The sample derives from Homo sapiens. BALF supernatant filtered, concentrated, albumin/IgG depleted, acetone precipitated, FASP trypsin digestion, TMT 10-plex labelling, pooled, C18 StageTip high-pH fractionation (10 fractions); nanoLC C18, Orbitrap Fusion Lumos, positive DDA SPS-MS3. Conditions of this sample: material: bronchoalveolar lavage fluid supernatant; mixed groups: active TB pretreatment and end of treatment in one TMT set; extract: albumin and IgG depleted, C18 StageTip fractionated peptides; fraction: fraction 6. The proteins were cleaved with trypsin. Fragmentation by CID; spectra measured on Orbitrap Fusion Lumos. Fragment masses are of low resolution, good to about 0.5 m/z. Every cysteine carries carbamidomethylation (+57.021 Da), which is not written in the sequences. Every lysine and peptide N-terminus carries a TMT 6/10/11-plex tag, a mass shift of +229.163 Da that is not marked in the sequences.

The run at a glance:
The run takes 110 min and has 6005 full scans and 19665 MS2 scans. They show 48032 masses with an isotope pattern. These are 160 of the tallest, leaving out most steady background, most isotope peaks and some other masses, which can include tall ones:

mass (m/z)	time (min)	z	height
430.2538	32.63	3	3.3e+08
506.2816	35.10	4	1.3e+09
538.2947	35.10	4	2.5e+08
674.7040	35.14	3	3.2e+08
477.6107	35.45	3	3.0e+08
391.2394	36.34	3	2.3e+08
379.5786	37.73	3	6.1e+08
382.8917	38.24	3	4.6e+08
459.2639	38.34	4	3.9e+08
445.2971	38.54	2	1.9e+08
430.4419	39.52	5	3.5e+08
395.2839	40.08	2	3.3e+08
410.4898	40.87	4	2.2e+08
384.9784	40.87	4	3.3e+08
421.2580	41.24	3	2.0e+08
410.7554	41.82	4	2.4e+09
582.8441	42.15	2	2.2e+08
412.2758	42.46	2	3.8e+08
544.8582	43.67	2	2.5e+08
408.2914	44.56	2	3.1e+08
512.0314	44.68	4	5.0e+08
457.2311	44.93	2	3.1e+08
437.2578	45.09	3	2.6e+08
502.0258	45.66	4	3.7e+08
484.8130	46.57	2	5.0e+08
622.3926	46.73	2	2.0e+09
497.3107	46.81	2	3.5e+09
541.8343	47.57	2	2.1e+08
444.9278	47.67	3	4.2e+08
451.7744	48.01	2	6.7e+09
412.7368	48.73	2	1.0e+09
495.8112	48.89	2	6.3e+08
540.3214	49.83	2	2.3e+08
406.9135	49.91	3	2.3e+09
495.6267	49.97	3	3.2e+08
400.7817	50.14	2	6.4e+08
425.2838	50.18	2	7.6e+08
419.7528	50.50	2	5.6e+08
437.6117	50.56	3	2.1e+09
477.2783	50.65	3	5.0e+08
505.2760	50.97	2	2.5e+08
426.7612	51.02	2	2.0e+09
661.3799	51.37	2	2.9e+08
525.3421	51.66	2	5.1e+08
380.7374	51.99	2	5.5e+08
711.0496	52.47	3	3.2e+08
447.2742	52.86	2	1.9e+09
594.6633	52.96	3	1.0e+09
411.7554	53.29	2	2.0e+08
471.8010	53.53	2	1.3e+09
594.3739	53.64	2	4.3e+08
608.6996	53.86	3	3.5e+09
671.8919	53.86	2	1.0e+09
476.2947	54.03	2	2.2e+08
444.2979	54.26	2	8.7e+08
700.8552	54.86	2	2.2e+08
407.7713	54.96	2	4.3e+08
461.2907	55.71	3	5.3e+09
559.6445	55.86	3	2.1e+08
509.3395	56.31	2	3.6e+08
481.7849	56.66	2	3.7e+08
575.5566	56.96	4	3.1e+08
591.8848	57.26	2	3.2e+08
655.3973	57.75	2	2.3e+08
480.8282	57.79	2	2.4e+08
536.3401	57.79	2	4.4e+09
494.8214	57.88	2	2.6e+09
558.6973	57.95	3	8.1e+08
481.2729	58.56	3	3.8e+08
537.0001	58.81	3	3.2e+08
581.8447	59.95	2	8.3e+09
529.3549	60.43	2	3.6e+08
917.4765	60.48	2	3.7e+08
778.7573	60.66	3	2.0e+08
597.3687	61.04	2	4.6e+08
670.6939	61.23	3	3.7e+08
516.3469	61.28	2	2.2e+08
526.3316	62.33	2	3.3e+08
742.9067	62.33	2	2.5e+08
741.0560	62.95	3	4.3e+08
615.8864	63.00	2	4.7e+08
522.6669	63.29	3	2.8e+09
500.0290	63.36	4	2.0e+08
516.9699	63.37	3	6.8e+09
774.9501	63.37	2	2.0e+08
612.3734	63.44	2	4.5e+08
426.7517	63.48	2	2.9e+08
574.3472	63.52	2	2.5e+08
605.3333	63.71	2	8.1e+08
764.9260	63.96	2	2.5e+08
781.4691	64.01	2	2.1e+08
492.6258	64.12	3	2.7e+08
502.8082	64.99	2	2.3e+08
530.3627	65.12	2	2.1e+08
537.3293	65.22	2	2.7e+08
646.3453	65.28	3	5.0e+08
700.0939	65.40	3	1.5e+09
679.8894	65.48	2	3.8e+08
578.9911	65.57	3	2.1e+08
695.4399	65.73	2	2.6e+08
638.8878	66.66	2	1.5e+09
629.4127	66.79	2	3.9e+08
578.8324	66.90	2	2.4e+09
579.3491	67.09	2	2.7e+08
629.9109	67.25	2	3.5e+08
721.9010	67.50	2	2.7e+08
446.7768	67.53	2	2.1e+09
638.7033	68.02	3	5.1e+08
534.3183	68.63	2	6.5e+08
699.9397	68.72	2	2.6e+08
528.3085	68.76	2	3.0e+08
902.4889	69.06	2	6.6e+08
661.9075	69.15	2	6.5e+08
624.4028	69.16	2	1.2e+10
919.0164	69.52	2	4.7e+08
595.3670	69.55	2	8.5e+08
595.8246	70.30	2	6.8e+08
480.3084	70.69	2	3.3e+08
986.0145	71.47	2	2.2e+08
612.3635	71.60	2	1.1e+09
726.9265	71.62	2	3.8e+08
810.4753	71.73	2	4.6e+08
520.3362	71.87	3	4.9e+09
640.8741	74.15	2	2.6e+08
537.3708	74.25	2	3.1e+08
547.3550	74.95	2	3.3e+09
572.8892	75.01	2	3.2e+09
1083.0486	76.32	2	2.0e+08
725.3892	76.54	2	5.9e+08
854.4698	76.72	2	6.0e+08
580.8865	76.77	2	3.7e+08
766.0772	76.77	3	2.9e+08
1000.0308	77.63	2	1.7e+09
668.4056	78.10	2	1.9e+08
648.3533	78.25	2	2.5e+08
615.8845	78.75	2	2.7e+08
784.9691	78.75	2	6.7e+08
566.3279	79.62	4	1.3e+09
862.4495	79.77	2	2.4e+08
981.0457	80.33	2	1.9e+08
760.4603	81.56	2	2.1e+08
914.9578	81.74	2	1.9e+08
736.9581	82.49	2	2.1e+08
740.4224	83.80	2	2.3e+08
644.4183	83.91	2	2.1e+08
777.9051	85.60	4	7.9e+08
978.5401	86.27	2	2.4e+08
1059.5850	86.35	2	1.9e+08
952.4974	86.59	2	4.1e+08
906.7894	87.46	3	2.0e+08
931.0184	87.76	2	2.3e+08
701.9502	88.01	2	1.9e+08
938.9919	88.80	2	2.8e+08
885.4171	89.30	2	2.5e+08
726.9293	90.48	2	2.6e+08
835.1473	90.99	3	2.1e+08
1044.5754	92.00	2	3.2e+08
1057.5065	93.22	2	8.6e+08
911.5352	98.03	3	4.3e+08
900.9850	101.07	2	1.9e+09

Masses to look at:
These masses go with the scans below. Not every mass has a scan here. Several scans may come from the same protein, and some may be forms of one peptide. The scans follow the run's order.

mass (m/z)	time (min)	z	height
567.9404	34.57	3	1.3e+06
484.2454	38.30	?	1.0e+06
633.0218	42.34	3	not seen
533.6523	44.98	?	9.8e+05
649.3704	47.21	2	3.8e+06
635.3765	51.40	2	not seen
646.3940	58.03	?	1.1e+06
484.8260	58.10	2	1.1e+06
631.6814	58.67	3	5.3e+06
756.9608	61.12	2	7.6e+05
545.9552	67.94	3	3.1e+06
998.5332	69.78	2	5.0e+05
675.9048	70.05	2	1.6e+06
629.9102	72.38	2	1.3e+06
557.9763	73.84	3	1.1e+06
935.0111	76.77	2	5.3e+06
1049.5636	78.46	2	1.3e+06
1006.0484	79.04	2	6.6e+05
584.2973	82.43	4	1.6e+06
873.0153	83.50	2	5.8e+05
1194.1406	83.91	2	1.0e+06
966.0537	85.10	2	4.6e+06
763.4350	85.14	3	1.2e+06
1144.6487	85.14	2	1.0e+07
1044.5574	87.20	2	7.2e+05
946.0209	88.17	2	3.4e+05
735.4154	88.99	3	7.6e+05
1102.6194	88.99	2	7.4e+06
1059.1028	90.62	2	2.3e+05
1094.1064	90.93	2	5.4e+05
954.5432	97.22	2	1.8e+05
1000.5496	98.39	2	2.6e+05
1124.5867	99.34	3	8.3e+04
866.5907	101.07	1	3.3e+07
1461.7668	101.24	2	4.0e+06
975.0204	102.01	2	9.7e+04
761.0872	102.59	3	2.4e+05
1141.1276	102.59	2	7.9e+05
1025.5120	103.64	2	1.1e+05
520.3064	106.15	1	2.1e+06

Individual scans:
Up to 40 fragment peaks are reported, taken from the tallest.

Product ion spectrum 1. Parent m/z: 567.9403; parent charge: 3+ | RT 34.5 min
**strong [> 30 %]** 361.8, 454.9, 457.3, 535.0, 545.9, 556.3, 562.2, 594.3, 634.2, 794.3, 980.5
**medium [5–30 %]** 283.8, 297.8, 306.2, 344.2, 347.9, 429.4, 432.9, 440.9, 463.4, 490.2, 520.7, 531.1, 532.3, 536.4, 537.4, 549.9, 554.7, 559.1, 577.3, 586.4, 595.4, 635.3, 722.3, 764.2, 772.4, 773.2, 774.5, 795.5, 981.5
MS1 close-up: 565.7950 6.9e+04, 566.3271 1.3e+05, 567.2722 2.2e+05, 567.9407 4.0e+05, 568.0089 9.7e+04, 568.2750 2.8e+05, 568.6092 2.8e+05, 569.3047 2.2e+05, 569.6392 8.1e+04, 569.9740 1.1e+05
Likeliest peptide: NIHQWCGSNSNR (very strong)
Peak assignments:
ion	m/z
b3++	297.8
b1+	344.2
b4++	361.8
b5++	454.9
b2+	457.3
y4+	490.2
b6++	535.0
y9++	554.7
precursor-H2O+++	562.2
y5+	577.3
b3+	594.3
b3+ 13C	595.4
y6+	634.2
y6+ 13C	635.3
b4+	722.3
b11++	764.2
y7+	794.3
y8+	980.5
y8+ 13C	981.5

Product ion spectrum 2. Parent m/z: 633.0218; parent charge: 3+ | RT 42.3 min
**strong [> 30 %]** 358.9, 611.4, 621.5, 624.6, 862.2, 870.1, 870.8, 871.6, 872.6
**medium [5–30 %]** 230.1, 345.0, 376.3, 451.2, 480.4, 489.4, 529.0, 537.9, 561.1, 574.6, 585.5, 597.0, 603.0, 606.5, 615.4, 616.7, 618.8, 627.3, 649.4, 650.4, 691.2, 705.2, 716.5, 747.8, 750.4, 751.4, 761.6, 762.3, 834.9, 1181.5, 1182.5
Likeliest peptide: KEPSSCTCLK (very strong)
Peak assignments:
ion	m/z
b2++	358.9
y1+	376.3
b4++	451.2
y2+	489.4
b6++	574.6
b7++	624.6
precursor-H2O+++	627.3
y3+	649.4
b8++	705.2
b2+	716.5
y4+	750.4
b9++	761.6
y8+	1181.5

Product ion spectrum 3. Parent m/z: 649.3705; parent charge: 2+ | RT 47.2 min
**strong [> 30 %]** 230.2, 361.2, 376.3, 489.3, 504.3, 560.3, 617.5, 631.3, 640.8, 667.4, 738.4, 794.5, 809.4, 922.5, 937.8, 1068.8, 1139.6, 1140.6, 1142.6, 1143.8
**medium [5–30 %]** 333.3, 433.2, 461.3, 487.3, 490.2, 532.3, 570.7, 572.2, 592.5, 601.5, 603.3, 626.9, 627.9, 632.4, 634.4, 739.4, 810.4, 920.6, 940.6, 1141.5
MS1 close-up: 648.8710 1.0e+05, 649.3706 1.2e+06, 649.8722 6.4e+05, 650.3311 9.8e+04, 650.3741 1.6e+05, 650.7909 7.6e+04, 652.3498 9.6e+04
Likeliest peptide: MQAAYQK (very strong)
Peak assignments:
ion	m/z
a1+	333.3
b1+	361.2
y1+	376.3
a2+	461.3
y2-NH3+	487.3
b2+	489.3
b2+ 13C	490.2
y2+	504.3
a3+	532.3
b3+	560.3
a4+	603.3
b4+	631.3
b4+ 13C	632.4
y3+	667.4
y4+	738.4
y4+ 13C	739.4
b5+	794.5
y5+	809.4
y5+ 13C	810.4
y6-NH3+	920.6
b6+	922.5

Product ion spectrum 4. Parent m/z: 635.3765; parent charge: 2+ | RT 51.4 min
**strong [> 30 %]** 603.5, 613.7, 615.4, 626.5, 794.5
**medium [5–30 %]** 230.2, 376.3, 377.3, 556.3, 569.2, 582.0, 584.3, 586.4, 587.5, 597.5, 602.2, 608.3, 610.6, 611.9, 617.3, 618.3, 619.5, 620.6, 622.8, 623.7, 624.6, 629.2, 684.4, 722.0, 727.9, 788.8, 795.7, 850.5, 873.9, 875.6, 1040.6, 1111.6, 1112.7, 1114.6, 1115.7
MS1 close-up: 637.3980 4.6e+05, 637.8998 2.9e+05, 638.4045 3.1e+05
Likeliest peptide: GGLVQPGGSLR (very weak)
Peak assignments:
ion	m/z
b4+	556.3
y6+	586.4
precursor-H2O++	626.5
b5+	684.4

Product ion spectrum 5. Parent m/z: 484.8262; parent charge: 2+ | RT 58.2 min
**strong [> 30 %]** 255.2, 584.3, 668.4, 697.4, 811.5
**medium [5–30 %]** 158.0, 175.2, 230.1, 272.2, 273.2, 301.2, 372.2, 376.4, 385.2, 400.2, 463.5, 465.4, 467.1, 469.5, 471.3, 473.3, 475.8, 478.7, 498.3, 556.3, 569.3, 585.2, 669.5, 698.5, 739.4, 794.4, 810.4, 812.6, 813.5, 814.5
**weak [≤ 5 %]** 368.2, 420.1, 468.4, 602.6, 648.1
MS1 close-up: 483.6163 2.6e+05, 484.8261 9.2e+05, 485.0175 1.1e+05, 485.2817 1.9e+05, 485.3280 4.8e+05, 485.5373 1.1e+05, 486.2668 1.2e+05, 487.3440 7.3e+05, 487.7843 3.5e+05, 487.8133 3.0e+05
Likeliest peptide: AVAIIPR (very strong)
Peak assignments:
ion	m/z
y1-NH3+	158.0
y1+	175.2
y2-NH3+	255.2
y2+	272.2
b1+	301.2
y3-NH3+	368.2
a2+	372.2
y3+	385.2
b2+	400.2
b3+	471.3
precursor-H2O++	475.8
y4+	498.3
a4+	556.3
y5+	569.3
b4+	584.3
b4+ 13C	585.2
y6+	668.4
b5+	697.4
b5+ 13C	698.5
b6+	794.4

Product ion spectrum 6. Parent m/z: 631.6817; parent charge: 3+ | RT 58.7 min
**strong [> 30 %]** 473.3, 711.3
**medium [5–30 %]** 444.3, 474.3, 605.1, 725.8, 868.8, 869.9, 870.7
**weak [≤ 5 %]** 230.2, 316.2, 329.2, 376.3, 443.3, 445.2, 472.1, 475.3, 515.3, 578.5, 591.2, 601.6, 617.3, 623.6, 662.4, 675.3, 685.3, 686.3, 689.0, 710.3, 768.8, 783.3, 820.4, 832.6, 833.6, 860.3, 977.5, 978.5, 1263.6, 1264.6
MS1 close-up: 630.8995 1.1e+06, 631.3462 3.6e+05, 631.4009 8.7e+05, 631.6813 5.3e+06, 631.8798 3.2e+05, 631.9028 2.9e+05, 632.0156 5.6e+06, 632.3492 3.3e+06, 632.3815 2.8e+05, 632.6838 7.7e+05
Likeliest peptide: VDAICTYRPDPK (very strong)
Peak assignments:
ion	m/z
b1+	329.2
y1+	376.3
b2+	444.3
b2+ 13C	445.2
y2+	473.3
y2+ 13C	474.3
b3+	515.3
b8++	605.1
y4+	685.3
y4+ 13C	686.3
b10++	711.3
y10++	725.8
y11++	783.3

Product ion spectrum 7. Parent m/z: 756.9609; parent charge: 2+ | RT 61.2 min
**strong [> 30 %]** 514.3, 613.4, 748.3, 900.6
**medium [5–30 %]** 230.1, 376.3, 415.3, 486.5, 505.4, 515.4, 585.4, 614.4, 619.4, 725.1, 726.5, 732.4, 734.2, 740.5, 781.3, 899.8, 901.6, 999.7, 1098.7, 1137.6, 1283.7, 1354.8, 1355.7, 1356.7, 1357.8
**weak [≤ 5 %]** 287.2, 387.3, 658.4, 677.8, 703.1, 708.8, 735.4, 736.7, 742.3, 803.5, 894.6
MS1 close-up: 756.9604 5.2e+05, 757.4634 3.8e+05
Likeliest peptide: GQVVPALNEK (very strong)
Peak assignments:
ion	m/z
b1+	287.2
y1+	376.3
a2+	387.3
b2+	415.3
a3+	486.5
y2+	505.4
b3+	514.3
b3+ 13C	515.4
a4+	585.4
b4+	613.4
b4+ 13C	614.4
y3+	619.4
y4+	732.4
precursor-H2O++	748.3
y5+	803.5
b7+	894.6
y6+	900.6
y6+ 13C	901.6
y7+	999.7
y8+	1098.7
b9+	1137.6

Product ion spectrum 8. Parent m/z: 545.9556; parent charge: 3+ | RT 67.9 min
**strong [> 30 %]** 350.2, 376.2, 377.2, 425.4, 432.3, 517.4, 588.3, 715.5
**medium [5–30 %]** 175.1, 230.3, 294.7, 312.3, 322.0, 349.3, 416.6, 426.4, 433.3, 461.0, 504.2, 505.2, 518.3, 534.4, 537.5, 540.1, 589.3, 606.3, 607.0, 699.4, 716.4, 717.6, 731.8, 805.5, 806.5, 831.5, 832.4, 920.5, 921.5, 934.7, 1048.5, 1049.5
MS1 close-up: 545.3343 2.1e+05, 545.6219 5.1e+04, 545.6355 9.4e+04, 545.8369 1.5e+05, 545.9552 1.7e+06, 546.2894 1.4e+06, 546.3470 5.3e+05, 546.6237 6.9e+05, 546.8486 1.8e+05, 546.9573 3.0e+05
Likeliest peptide: AMLPYDQYLHR (very strong)
Peak assignments:
ion	m/z
y1+	175.1
y4++	294.7
y2+	312.3
b4++	322.0
y6++	416.6
y3+	425.4
y3+ 13C	426.4
b2+	432.3
b2+ 13C	433.3
b6++	461.0
a3+	517.4
y8-H2O++	537.5
precursor-H2O+++	540.1
y4+	588.3
y4+ 13C	589.3
b8++	606.3
y5-NH3+	699.4
b10++	731.8
b5+	805.5
b5+ 13C	806.5
y6+	831.5
y6+ 13C	832.4
b6+	920.5
b6+ 13C	921.5
b7+	1048.5

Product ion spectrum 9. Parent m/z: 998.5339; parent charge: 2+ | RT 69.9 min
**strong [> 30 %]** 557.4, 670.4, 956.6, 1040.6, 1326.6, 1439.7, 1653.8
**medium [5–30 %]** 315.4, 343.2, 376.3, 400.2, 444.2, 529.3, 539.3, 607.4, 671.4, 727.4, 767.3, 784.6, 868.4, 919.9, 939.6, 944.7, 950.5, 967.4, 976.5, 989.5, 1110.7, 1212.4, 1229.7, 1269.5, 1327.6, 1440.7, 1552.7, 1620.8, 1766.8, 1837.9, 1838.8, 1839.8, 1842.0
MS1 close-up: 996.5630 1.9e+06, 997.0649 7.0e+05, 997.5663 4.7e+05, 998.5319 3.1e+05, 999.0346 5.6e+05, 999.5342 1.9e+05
Likeliest peptide: ITIIGGGDTATCCAK (very strong)
Peak assignments:
ion	m/z
a1+	315.4
b1+	343.2
y1+	376.3
b2+	444.2
a3+	529.3
b3-H2O+	539.3
b3+	557.4
y3+	607.4
b4+	670.4
b4+ 13C	671.4
b5+	727.4
y4+	767.3
b6+	784.6
y5+	868.4
y6+	939.6
b8+	956.6
precursor-H2O++	989.5
y7+	1040.6
b10-H2O+	1110.7
y9+	1212.4
b11+	1229.7
y10+	1269.5
y11+	1326.6
y11+ 13C	1327.6
y12+	1439.7
y12+ 13C	1440.7
y13+	1552.7
b14+	1620.8
y14+	1653.8

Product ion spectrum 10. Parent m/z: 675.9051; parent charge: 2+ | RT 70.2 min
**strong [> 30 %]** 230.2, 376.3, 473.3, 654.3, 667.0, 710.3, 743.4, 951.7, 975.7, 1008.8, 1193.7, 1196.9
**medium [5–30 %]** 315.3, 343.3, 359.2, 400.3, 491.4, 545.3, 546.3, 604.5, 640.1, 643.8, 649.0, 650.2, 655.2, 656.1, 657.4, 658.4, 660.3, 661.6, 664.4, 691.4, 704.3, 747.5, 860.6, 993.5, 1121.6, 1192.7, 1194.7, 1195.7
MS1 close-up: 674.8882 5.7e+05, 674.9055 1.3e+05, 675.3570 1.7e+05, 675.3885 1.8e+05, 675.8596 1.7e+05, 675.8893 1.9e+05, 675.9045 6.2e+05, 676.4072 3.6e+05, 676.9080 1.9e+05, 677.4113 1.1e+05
Likeliest peptide: LGPYSLDK (strong)
Peak assignments:
ion	m/z
a1+	315.3
b1+	343.3
y1-NH3+	359.2
y1+	376.3
b2+	400.3
y2-H2O+	473.3
y2+	491.4
y3+	604.5
b4+	660.3
precursor-H2O++	667.0
y4+	691.4
b5+	747.5
b6+	860.6
y6+	951.7
b7+	975.7
y7+	1008.8

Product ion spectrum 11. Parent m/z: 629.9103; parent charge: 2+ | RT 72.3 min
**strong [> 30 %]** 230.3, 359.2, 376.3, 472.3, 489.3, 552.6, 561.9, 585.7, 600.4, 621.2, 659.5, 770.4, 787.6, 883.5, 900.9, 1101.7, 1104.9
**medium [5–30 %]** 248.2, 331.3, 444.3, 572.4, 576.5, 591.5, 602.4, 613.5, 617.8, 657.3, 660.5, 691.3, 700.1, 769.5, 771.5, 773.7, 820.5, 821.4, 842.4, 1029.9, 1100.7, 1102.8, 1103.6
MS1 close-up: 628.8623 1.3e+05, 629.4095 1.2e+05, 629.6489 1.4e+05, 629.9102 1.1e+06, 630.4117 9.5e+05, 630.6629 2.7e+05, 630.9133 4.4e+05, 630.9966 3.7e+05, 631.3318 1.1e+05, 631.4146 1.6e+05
Likeliest peptide: ELQGLLK (very strong)
Peak assignments:
ion	m/z
a1+	331.3
b1+	359.2
y1+	376.3
a2+	444.3
b2+	472.3
y2+	489.3
a3+	572.4
b3+	600.4
y3+	602.4
precursor-H2O++	621.2
b4+	657.3
y4+	659.5
y4+ 13C	660.5
y5-H2O+	769.5
b5+	770.4
b5+ 13C	771.5
y5+	787.6
b6+	883.5

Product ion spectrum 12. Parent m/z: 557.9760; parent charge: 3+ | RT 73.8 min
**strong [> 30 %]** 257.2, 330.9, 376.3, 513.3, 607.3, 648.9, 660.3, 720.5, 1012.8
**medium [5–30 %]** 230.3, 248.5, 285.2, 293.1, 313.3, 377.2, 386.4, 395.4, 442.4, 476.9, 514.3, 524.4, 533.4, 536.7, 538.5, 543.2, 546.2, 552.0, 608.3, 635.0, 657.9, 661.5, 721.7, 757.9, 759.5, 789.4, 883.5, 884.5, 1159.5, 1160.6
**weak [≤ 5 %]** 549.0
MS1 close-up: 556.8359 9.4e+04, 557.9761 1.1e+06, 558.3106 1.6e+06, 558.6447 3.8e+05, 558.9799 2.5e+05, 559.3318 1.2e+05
Likeliest peptide: FTEIYEFHK (very strong)
Peak assignments:
ion	m/z
y2++	257.2
y3++	330.9
y1+	376.3
y4-H2O++	386.4
y4++	395.4
b5++	442.4
y5++	476.9
y2+	513.3
y2+ 13C	514.3
y6-H2O++	524.4
y6++	533.4
precursor-H2O+++	552.0
b3+	607.3
b3+ 13C	608.3
y3+	660.3
y3+ 13C	661.5
b4+	720.5
y4+	789.4
b5+	883.5
b5+ 13C	884.5
b7+	1159.5
b7+ 13C	1160.6

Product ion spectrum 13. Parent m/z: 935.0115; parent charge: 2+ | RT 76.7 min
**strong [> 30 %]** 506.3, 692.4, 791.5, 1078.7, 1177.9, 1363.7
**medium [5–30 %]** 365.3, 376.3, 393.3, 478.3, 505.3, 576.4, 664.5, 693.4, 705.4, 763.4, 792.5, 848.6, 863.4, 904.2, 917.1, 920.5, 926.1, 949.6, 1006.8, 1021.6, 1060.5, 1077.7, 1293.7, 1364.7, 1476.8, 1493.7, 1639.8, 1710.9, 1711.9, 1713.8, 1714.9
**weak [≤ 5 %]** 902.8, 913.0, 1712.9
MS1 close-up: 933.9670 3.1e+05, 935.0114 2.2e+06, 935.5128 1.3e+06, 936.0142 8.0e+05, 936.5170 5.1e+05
Likeliest peptide: YLWVGTGASEAEK (very strong)
Peak assignments:
ion	m/z
a1+	365.3
y1+	376.3
b1+	393.3
a2+	478.3
y2+	505.3
b2+	506.3
y3+	576.4
a3+	664.5
b3+	692.4
b3+ 13C	693.4
y4+	705.4
a4+	763.4
b4+	791.5
b5+	848.6
y6+	863.4
y7+	920.5
precursor-H2O++	926.1
b6+	949.6
y8+	1021.6
y9-H2O+	1060.5
b8+	1077.7
y9+	1078.7
y10+	1177.9
b10+	1293.7
y11+	1363.7
y12+	1476.8
b12+	1493.7

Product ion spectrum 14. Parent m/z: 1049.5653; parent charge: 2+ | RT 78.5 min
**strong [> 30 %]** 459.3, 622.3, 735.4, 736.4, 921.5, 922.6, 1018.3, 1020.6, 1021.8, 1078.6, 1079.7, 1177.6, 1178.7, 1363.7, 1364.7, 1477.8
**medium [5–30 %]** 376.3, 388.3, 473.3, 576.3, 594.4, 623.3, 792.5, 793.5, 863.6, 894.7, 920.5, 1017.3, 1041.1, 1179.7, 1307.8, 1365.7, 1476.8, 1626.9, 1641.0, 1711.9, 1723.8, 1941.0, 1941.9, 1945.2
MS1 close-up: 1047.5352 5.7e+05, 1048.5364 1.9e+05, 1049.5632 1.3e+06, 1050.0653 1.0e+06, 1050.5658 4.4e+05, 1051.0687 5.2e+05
Relative to scan 13, the neutral mass is about 229.11 Da heavier. Shared peaks include that scan's y1+, y3+, y6+, y7+, y9+, y10+, y11+ and y12+. Moved by the same mass: scan 13's b1+ to 622.3 (b4+ here), b2+ to 735.4 (b5+ here), b3+ to 921.5 (b6+ here), b4+ to 1020.6 (b7+ here), b6+ to 1178.7 (b9+ here).
Likeliest peptide: SAAYLWVGTGASEAEK (very strong)
Peak assignments:
ion	m/z
y1+	376.3
b2+	388.3
b3+	459.3
y3+	576.3
a4+	594.4
b4+	622.3
b4+ 13C	623.3
b5+	735.4
b5+ 13C	736.4
y5+	792.5
y5+ 13C	793.5
y6+	863.6
y7+	920.5
b6+	921.5
b7+	1020.6
y9+	1078.6
y10+	1177.6
b9+	1178.7
b9+ 13C	1179.7
y11+	1363.7
y12+	1476.8

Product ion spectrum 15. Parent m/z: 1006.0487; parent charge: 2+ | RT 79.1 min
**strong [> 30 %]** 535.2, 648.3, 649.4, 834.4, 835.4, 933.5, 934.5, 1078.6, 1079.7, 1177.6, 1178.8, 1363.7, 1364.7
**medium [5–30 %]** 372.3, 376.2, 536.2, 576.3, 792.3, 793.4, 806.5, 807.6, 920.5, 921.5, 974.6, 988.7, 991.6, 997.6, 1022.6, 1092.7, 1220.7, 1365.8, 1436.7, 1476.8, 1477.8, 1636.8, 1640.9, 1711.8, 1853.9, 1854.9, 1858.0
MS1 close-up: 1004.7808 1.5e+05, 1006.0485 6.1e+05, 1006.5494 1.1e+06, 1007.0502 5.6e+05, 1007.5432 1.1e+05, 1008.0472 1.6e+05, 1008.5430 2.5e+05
Relative to scan 14, this peptide measures about 87.03 Da lighter. Recurring here: that scan's y1+, y3+, y5+, y7+, y9+, y10+, y11+ and y12+. Moved by the same mass: that scan's b3+ to 372.3 (b2+ here), b4+ to 535.2 (b3+ here), b5+ to 648.3 (b4+ here), b6+ to 834.4 (b5+ here), b7+ to 933.5 (b6+ here).
Likeliest peptide: AAYLWVGTGASEAEK (very strong)
Peak assignments:
ion	m/z
b2+	372.3
y1+	376.2
b3+	535.2
b3+ 13C	536.2
y3+	576.3
b4+	648.3
b4+ 13C	649.4
y5+	792.3
y5+ 13C	793.4
a5+	806.5
b5+	834.4
y7+	920.5
y7+ 13C	921.5
b6+	933.5
y9+	1078.6
y10+	1177.6
y11+	1363.7
y12+	1476.8

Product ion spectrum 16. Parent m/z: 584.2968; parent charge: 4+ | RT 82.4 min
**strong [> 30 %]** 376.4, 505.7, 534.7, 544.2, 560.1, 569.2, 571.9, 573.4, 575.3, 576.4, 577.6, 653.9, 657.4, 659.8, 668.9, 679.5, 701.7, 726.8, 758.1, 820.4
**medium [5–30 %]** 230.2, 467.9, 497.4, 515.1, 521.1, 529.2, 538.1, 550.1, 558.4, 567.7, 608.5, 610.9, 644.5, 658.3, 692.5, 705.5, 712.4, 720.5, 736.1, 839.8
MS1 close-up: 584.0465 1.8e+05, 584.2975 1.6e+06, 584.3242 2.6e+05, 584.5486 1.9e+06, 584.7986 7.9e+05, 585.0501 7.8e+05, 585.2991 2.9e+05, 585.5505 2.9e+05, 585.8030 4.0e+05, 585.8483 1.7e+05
Likeliest peptide: TPSAAYLWVGTGASEAEK plus a calcium ion in place of two protons (+37.947 Da), site not determined (strong)
Peak assignments:
ion	m/z
y1+	376.4
b3-H2O+	497.4
y3-H2O+ or a4+	558.4
y3+	576.4
y10++	608.5
b5+	657.4
b5+ 13C	658.3
y11-H2O++	692.5
y11++	701.7
y12++	758.1
b6+	820.4
y13++	839.8

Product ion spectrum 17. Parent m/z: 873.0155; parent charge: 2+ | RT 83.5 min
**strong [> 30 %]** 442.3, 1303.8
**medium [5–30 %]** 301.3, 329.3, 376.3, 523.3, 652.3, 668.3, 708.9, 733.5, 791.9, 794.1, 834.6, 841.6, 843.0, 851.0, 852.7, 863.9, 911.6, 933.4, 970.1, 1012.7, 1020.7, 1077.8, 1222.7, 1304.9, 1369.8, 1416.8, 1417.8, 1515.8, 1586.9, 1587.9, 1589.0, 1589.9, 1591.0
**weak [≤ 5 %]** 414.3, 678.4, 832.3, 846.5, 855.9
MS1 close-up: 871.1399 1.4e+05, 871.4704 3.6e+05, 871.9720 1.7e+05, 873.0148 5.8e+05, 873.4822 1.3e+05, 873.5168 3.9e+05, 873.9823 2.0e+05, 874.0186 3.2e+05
Likeliest peptide: VLPEGGETPLFK (very strong)
Peak assignments:
ion	m/z
a1+	301.3
b1+	329.3
y1+	376.3
a2+	414.3
b2+	442.3
y2+	523.3
y10++	652.3
b4+	668.3
y11++	708.9
y4+	733.5
y5+	834.6
precursor-H2O++	863.9
b7+	911.6
b8+	1012.7
y7+	1020.7
y8+	1077.8
b10+	1222.7
y10+	1303.8
y10+ 13C	1304.9
b11+	1369.8
y11+	1416.8
y11+ 13C	1417.8

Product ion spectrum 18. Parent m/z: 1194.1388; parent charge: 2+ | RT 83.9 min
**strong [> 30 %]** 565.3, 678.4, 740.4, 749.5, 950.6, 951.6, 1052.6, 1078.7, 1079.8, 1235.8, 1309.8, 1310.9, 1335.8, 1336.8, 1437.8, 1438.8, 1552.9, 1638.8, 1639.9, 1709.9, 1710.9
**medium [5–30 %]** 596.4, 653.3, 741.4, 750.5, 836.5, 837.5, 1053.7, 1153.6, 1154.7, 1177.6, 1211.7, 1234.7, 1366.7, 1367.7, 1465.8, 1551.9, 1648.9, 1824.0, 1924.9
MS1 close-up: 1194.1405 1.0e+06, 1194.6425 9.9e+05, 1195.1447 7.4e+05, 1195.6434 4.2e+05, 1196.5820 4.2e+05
Likeliest peptide: SFTLASSETGVGAPISGPGIPGR (very strong)
Peak assignments:
ion	m/z
b3+	565.3
y6+	596.4
y7+	653.3
b4+	678.4
y8+	740.4
y8+ 13C	741.4
b5+	749.5
b5+ 13C	750.5
b6+	836.5
b6+ 13C	837.5
y10+	950.6
b8+	1052.6
b8+ 13C	1053.7
y12+	1078.7
y12+ 13C	1079.8
b9+	1153.6
y13+	1177.6
y14+	1234.7
b11+	1309.8
y15+	1335.8
b12+	1366.7
b12+ 13C	1367.7
b13+	1437.8
y17+	1551.9
y18+	1638.8
y19+	1709.9

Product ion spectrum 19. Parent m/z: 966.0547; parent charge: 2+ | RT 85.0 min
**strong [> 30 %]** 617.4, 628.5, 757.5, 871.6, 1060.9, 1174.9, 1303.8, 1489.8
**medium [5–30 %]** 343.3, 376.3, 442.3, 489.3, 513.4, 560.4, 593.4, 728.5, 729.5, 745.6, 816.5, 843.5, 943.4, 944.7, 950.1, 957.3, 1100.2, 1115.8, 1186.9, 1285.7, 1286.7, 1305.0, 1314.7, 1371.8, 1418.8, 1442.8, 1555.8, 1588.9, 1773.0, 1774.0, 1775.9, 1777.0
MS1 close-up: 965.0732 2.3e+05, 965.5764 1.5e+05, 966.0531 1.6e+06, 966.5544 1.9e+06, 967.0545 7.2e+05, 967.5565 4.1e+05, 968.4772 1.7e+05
Likeliest peptide: LVADENPFAQGALK (very strong)
Peak assignments:
ion	m/z
b1+	343.3
y1+	376.3
b2+	442.3
y2+	489.3
b3+	513.4
y3+	560.4
y4+	617.4
b4+	628.5
y5-NH3+	728.5
y5+ or y12++	745.6
b5+	757.5
y6+	816.5
a6+	843.5
b6+	871.6
precursor-H2O++	957.3
y8+	1060.9
b8+	1115.8
y9+	1174.9
b9+	1186.9
y10-H2O+	1285.7
y10-NH3+ or a10+	1286.7
y10+	1303.8
y10+ 13C	1305.0
b10+	1314.7
b11+	1371.8
y11+	1418.8
b12+	1442.8
y12+	1489.8
b13+	1555.8
y13+	1588.9

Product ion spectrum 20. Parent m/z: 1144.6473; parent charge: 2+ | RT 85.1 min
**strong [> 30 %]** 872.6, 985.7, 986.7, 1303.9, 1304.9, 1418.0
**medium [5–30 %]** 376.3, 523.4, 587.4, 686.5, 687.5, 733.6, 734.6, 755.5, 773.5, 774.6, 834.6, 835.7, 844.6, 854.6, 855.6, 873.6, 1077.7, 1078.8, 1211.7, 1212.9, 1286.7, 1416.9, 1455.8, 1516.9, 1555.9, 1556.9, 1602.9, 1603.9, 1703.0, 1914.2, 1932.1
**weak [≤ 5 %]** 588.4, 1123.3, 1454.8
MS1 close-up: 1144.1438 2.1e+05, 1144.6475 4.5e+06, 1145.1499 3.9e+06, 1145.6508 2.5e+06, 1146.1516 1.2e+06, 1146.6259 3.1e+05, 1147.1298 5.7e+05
Relative to scan 17, the neutral mass is about 543.26 Da heavier. The peaks in common include that scan's y1+, y2+, y4+, y5+, y8+, y10+ and y11+. Shifted by that mass: scan 17's b1+ to 872.6 (b6+ here), b2+ to 985.7 (b7+ here), b4+ to 1211.7 (b9+ here), b7+ to 1454.8 (b12+ here), b8+ to 1555.9 (b13+ here).
Likeliest peptide: QTQVSVLPEGGETPLFK (very strong)
Peak assignments:
ion	m/z
y1+	376.3
y2+	523.4
b3+	587.4
b3+ 13C	588.4
b4+	686.5
b4+ 13C	687.5
y4+	733.6
y4+ 13C	734.6
b5-H2O+	755.5
b5+	773.5
b5+ 13C	774.6
y5+	834.6
y5+ 13C	835.7
a6+	844.6
b6-H2O+	854.6
b6+	872.6
b6+ 13C	873.6
b7+	985.7
y8+	1077.7
b9+	1211.7
y10-NH3+	1286.7
y10+	1303.9
y11+	1416.9
b12+	1454.8
b13+	1555.9
y13+	1602.9
y16-NH3+	1914.2

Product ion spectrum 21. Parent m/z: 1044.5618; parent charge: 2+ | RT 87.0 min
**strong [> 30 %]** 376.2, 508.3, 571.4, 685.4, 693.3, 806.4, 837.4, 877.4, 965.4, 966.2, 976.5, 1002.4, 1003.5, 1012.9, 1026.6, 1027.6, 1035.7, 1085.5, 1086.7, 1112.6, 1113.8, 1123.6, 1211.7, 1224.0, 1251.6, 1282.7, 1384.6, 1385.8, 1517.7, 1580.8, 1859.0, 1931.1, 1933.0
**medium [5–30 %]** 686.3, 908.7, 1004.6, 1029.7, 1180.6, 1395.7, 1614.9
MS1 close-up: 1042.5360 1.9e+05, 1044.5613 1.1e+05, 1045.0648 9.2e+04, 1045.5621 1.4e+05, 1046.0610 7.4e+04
Likeliest peptide: YDGQIAVFGAGFQEK (very strong)
Peak assignments:
ion	m/z
y1+	376.2
b2+	508.3
b4+	693.3
b5+	806.4
y5+	837.4
b6+	877.4
y6+	908.7
y7+	965.4
b7+	976.5
precursor-H2O++	1035.7
y8+	1112.6
y8+ 13C	1113.8
b8+	1123.6
b9+	1180.6
y9+	1211.7
b10+	1251.6
y10+	1282.7
y11+	1395.7
y13+	1580.8

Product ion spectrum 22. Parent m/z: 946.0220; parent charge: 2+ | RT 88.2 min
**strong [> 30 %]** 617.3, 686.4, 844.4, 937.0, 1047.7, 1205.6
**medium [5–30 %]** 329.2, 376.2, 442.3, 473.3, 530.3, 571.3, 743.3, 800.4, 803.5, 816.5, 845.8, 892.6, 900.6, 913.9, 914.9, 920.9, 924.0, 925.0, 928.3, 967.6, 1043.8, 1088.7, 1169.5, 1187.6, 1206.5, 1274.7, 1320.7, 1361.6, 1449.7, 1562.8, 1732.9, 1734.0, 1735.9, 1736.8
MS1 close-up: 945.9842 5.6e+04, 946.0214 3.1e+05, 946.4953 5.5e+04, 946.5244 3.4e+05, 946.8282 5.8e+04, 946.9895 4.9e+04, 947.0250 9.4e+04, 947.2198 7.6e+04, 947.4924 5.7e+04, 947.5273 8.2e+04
Likeliest peptide: VLEDGTPFWSGPK (very strong)
Peak assignments:
ion	m/z
b1+	329.2
y1+	376.2
b2+	442.3
y2+	473.3
y3+	530.3
b3+	571.3
y4+	617.3
b4+	686.4
b5+	743.3
y5+	803.5
b6+	844.4
precursor-H2O++	937.0
y7+	1047.7
b8+	1088.7
y9-H2O+	1187.6
y9+	1205.6
y9+ 13C	1206.5
b9+	1274.7
y10+	1320.7
b10+	1361.6
y11+	1449.7
y12+	1562.8

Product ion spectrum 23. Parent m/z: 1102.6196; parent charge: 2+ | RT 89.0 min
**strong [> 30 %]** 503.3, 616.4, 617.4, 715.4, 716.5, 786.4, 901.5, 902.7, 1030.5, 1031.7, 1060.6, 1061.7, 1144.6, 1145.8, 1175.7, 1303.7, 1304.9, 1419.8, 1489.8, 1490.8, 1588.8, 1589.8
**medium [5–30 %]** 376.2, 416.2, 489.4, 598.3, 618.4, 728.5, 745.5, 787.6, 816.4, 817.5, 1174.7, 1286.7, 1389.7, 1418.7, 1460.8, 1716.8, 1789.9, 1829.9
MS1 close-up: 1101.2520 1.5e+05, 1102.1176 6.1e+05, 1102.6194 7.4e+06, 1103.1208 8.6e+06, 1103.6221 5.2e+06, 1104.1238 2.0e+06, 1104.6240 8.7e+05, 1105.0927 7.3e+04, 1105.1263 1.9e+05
Against scan 19, the neutral mass is about 273.13 Da heavier. The peaks in common include scan 19's y4+, y6+, y8+, y9+, y10+, y11+, y12+ and y13+. Shifted by that mass: scan 19's b1+ to 616.4 (b4+ here), b2+ to 715.4 (b5+ here), b3+ to 786.4 (b6+ here), b4+ to 901.5 (b7+ here), b5+ to 1030.5 (b8+ here).
Likeliest peptide: SVSLVADENPFAQGALK (very strong)
Peak assignments:
ion	m/z
y1+	376.2
b2+	416.2
y2+	489.4
b3+	503.3
b4-H2O+	598.3
b4+	616.4
y4+	617.4
y4+ 13C	618.4
b5+	715.4
b5+ 13C	716.5
y5-NH3+	728.5
y5+	745.5
b6+	786.4
b6+ 13C	787.6
y6+	816.4
y6+ 13C	817.5
b7+	901.5
b8+	1030.5
y8+	1060.6
b9+	1144.6
y9+	1174.7
y10-NH3+	1286.7
y10+	1303.7
y11+	1418.7
y12+	1489.8
y13+	1588.8
y13+ 13C	1589.8

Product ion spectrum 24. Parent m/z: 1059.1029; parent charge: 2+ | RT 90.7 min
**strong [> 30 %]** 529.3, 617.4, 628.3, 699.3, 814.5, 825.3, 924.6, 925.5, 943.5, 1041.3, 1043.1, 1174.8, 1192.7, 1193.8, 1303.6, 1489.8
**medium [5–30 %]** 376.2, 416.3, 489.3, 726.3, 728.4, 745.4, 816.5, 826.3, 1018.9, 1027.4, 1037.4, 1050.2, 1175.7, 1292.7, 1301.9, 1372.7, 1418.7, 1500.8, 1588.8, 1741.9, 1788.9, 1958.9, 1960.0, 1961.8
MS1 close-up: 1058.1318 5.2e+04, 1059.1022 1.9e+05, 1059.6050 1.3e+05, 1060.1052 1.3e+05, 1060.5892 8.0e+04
Compared with scan 23, this peptide measures about 87.03 Da lighter. Recurring here: scan 23's y2+, y4+, y6+, y9+, y10+, y11+, y12+ and y13+. Moved by the same mass: that scan's b3+ to 416.3 (b2+ here), b4+ to 529.3 (b3+ here), b5+ to 628.3 (b4+ here), b6+ to 699.3 (b5+ here), b7+ to 814.5 (b6+ here).
Likeliest peptide: VSLVADENPFAQGALK (very strong)
Peak assignments:
ion	m/z
y1+	376.2
b2+	416.3
y2+	489.3
b3+	529.3
y4+	617.4
b4+	628.3
b5+	699.3
y5-NH3+	728.4
y5+ or y12++	745.4
b6+	814.5
y6+	816.5
b7+	943.5
precursor-H2O++	1050.2
y9+	1174.8
y9+ 13C	1175.7
y10+	1303.6
b11+	1372.7
y11+	1418.7
y12+	1489.8
b12+	1500.8
y13+	1588.8
b15+	1741.9
y15+	1788.9

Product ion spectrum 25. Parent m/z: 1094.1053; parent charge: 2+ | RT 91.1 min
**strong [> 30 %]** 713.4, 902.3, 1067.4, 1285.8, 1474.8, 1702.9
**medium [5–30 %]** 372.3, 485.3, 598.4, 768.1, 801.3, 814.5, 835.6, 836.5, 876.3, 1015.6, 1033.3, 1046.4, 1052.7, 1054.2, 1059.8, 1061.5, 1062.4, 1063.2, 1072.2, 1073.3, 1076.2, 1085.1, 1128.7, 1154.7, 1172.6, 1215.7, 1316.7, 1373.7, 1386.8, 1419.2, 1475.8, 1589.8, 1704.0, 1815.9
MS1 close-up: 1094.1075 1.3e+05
Likeliest peptide: AAILDTGTSLITGPTEEIR (very strong)
Peak assignments:
ion	m/z
b2+	372.3
b3+	485.3
b4+	598.4
b5+	713.4
y7+	801.3
b6+	814.5
y8+	902.3
y9+	1015.6
precursor-H2O++	1085.1
y10+	1128.7
b10-H2O+	1154.7
b10+	1172.6
y11+	1215.7
b11+	1285.8
y12+	1316.7
y13+	1373.7
b12+	1386.8
y14+	1474.8
y14+ 13C	1475.8
y15+	1589.8
y16+	1702.9
y16+ 13C	1704.0
y17+	1815.9

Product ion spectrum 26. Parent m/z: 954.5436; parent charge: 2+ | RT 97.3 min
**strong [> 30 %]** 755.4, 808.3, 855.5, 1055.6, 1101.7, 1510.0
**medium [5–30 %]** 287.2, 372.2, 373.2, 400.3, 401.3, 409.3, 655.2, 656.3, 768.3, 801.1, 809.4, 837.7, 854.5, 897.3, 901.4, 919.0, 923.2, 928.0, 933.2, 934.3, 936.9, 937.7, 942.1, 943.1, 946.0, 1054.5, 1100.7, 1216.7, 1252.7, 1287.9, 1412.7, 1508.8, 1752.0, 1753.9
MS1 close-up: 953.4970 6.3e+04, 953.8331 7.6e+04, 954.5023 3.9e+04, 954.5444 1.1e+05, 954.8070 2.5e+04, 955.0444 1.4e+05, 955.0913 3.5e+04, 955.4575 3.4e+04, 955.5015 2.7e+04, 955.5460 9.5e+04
Likeliest peptide: GLPPVDFVPPIGVESR (strong)
Peak assignments:
ion	m/z
b1+	287.2
a2+	372.2
b2+	400.3
b2+ 13C	401.3
y14++	755.4
b6+	808.3
b6+ 13C	809.4
y8+	854.5
b8+	1054.5
y10+	1100.7
y14+	1508.8

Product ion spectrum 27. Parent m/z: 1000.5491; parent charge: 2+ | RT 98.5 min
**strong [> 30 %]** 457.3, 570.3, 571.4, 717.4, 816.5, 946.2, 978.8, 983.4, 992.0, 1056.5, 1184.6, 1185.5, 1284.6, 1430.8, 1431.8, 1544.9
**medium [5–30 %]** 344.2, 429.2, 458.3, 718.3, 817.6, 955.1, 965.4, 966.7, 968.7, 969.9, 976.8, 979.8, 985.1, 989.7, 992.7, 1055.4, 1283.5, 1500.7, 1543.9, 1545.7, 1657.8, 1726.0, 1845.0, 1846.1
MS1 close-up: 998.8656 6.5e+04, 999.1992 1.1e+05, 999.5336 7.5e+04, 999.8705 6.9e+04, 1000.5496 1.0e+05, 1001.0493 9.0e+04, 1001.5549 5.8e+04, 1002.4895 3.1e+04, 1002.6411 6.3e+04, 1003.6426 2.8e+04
Likeliest peptide: NIIFVETSFTTLETR (strong)
Peak assignments:
ion	m/z
b1+	344.2
a2+	429.2
b2+	457.3
b2+ 13C	458.3
b3+	570.3
b4+	717.4
b5+	816.5
precursor-H2O++	992.0
y9+	1055.4
y10+	1184.6
y10+ 13C	1185.5
y11+	1283.5
y12+	1430.8
y13+	1543.9

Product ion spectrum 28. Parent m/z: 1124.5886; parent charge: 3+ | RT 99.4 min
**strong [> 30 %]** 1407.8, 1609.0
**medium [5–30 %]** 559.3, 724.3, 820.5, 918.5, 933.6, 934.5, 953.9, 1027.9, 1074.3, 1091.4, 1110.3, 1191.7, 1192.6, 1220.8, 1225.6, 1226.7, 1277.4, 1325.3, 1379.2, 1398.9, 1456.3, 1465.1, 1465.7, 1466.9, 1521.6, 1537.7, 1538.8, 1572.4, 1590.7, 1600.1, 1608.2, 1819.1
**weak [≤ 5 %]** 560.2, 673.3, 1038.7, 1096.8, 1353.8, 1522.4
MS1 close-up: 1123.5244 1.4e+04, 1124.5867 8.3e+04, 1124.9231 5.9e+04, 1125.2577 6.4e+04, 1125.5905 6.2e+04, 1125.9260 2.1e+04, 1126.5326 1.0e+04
Likeliest peptide: unidentified

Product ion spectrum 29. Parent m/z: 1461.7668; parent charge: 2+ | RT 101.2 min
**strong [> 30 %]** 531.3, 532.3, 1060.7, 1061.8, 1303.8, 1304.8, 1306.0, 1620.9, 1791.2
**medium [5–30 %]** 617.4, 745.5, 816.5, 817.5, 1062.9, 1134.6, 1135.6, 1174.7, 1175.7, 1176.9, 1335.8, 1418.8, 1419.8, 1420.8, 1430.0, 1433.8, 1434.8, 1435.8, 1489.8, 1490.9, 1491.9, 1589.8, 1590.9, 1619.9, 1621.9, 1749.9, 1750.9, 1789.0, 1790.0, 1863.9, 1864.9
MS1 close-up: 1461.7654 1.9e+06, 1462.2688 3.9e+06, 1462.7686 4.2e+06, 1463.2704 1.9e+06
Against scan 23, this peptide measures about 718.29 Da heavier. Shared peaks include scan 23's y4+, y5+, y6+, y8+, y9+, y10+, y11+ and y12+. Moved by the same mass: scan 23's b2+ to 1134.6 (b10+ here), b5+ to 1433.8 (b13+ here), b7+ to 1619.9 (b15+ here).
Likeliest peptide: VSN[Deamidated]GAGTMSVSLVADENPFAQGALK (moderate)
Peak assignments:
ion	m/z
b3+	531.3
b3+ 13C	532.3
y4+	617.4
y5+	745.5
y6+	816.5
b7+	817.5
y8+	1060.7
b10+	1134.6
y9+	1174.7
y10+	1303.8
y11+	1418.8
b13+	1433.8
y12+	1489.8
b15+	1619.9
y15+	1789.0

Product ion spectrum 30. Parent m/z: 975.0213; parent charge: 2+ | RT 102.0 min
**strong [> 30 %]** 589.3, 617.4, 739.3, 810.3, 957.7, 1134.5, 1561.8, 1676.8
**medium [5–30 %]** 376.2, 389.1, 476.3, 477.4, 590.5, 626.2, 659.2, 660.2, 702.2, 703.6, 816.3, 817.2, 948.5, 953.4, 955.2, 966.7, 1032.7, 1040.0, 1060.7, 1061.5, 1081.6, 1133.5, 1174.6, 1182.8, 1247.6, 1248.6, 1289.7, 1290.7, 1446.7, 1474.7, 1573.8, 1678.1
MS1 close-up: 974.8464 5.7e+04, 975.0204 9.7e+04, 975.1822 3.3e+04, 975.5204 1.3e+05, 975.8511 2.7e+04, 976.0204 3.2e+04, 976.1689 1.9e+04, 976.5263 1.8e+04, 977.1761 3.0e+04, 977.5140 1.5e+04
Likeliest peptide: FVLINWTGEGVN[Deamidated]DVR (weak) / FVLIN[Deamidated]WTGEGVNDVR (very weak)
Peak assignments under the best match:
ion	m/z
y3+	389.1
b2+	476.3
b3+	589.3
y6+	660.2
b4+	702.2
b5+	816.3
y10+	1133.5
y11+	1247.6
b9+	1289.7
b9+ 13C	1290.7

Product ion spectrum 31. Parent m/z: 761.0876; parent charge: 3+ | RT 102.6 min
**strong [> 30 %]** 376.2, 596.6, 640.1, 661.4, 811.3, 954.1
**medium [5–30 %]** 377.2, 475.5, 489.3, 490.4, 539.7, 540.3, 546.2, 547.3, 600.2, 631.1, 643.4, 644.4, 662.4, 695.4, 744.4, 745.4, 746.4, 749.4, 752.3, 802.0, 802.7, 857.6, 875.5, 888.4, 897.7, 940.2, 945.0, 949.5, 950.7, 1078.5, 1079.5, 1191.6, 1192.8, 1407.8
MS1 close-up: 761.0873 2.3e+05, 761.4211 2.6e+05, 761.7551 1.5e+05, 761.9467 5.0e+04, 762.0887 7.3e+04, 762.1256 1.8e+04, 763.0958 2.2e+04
Likeliest peptide: EQLYWELSQLTN[Deamidated]GIK (strong)
Peak assignments:
ion	m/z
y1+	376.2
y1+ 13C	377.2
y2+	489.3
y2+ 13C	490.4
b6++	539.7
y3+ or y8++	546.2
b7++	596.6
b3+	600.2
b8-H2O++	631.1
b8++	640.1
y4-H2O+	643.4
y4+	661.4
y4+ 13C	662.4
b9-H2O++ or b9-NH3++	695.4
y5-H2O+	744.4
b4-NH3+	746.4
b11-H2O++	802.0
b11++	811.3
y6-H2O+	857.6
y6+	875.5
b14-H2O++ or b14-NH3++	945.0
b5+	949.5
b6+	1078.5
b6+ 13C	1079.5
b7+	1191.6

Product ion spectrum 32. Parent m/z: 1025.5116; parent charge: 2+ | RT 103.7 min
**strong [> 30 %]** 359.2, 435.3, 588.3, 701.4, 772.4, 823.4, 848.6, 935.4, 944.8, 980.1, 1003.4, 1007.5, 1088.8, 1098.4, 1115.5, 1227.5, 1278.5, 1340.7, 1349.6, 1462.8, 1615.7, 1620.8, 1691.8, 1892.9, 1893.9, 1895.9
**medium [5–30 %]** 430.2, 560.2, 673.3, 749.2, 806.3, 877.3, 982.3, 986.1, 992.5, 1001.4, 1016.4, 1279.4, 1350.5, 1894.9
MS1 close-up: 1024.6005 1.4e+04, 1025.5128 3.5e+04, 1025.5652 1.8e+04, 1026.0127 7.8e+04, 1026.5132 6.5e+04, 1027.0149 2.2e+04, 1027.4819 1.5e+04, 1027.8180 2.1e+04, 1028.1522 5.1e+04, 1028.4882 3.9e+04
Likeliest peptide: EAGTLAYYEICDFLR (very strong)
Peak assignments:
ion	m/z
b1+	359.2
b2+	430.2
y3+	435.3
a4+	560.2
b4+	588.3
a5+	673.3
b5+	701.4
b6+	772.4
y6-NH3+	806.3
y6+	823.4
b7+	935.4
precursor-H2O++	1016.4
y8+	1115.5
b9+	1227.5
y9+	1278.5
y9+ 13C	1279.4
b10+	1340.7
y10+	1349.6
y10+ 13C	1350.5
y11+	1462.8
b12+	1615.7
y13+	1620.8
y14+	1691.8

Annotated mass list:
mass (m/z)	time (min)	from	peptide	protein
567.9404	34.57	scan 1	NIHQWCGSNSNR	GSN
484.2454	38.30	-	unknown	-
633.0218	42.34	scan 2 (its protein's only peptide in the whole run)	KEPSSCTCLK	SLC39A8 (rests on one peptide)
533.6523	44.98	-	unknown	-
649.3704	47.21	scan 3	MQAAYQK	HBD (or a close relative)
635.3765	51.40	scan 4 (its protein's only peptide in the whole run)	GGLVQPGGSLR (only a guess)	IGHV3-23 (or a close relative), if the peptide is right (rests on one peptide)
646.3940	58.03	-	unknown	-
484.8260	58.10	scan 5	AVAIIPR	RSPH9
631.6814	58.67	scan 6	VDAICTYRPDPK	MUC16
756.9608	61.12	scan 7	GQVVPALNEK	CPN2
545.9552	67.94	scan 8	AMLPYDQYLHR	GPI
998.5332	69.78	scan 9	ITIIGGGDTATCCAK	PGK1
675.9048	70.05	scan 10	LGPYSLDK	MUC16
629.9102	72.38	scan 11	ELQGLLK	MUC16 (or a close relative)
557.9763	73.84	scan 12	FTEIYEFHK	NCF1B (or a close relative)
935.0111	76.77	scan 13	YLWVGTGASEAEK	GSN
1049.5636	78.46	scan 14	SAAYLWVGTGASEAEK	GSN
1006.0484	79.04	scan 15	AAYLWVGTGASEAEK	GSN
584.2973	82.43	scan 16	TPSAAYLWVGTGASEAEK with a calcium ion in place of two protons (+37.947 Da) (unlocalised)	GSN
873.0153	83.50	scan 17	VLPEGGETPLFK	GSN (or a close relative)
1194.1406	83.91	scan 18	SFTLASSETGVGAPISGPGIPGR	CHI3L1
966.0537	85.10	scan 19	LVADENPFAQGALK	GSN
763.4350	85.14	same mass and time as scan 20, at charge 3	QTQVSVLPEGGETPLFK	GSN
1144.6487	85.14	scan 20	QTQVSVLPEGGETPLFK	GSN
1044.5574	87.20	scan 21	YDGQIAVFGAGFQEK	UBA7
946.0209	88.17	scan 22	VLEDGTPFWSGPK	UBA7
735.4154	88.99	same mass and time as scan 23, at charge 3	SVSLVADENPFAQGALK	GSN
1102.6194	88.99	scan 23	SVSLVADENPFAQGALK	GSN
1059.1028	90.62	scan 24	VSLVADENPFAQGALK	GSN
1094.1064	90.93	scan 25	AAILDTGTSLITGPTEEIR	NAPSA
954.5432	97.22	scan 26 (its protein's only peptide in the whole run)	GLPPVDFVPPIGVESR	MAN1A1 (rests on one peptide)
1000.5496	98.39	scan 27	NIIFVETSFTTLETR	CPN2
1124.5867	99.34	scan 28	unknown	-
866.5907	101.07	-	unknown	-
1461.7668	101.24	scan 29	VSN[Deamidated]GAGTMSVSLVADENPFAQGALK (uncertain)	GSN, if the peptide is right
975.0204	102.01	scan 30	FVLINWTGEGVN[Deamidated]DVR (uncertain)	DBNL, if the peptide is right
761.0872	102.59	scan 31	EQLYWELSQLTN[Deamidated]GIK	MUC16
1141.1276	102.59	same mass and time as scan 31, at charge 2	EQLYWELSQLTN[Deamidated]GIK	MUC16
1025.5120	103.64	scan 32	EAGTLAYYEICDFLR	CHI3L1
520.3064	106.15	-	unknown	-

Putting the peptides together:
- Scans 1, 13, 14, 15, 16, 17, 19, 20, 23 and 24: 10 peptides of Gelsolin (GSN, P06396). These scans cover residues 223-234, 311-327, 374-390 and 598-615 of its 782 residues. 1 of the peptides could also come from a close relative. Scan 29 may belong here too.
- Scans 6, 10, 11 and 31: 4 peptides of Mucin-16 (MUC16, Q8WXI7). These scans cover residues 12105-12111, 12630-12644, 13547-13558 and 14026-14033 of its 14507 residues. 1 of the peptides could also come from a close relative.
- Scans 7 and 27: 2 peptides of Carboxypeptidase N subunit 2 (CPN2, P22792). These scans cover residues 53-67 and 432-441 of its 545 residues.
- Scans 18 and 32: 2 peptides of Chitinase-3-like protein 1 (CHI3L1, P36222). These scans cover residues 264-286 and 290-304 of its 383 residues.
- Scans 21 and 22: 2 peptides of Ubiquitin-like modifier-activating enzyme 7 (UBA7, P41226). These scans cover residues 415-429 and 697-709 of its 1012 residues.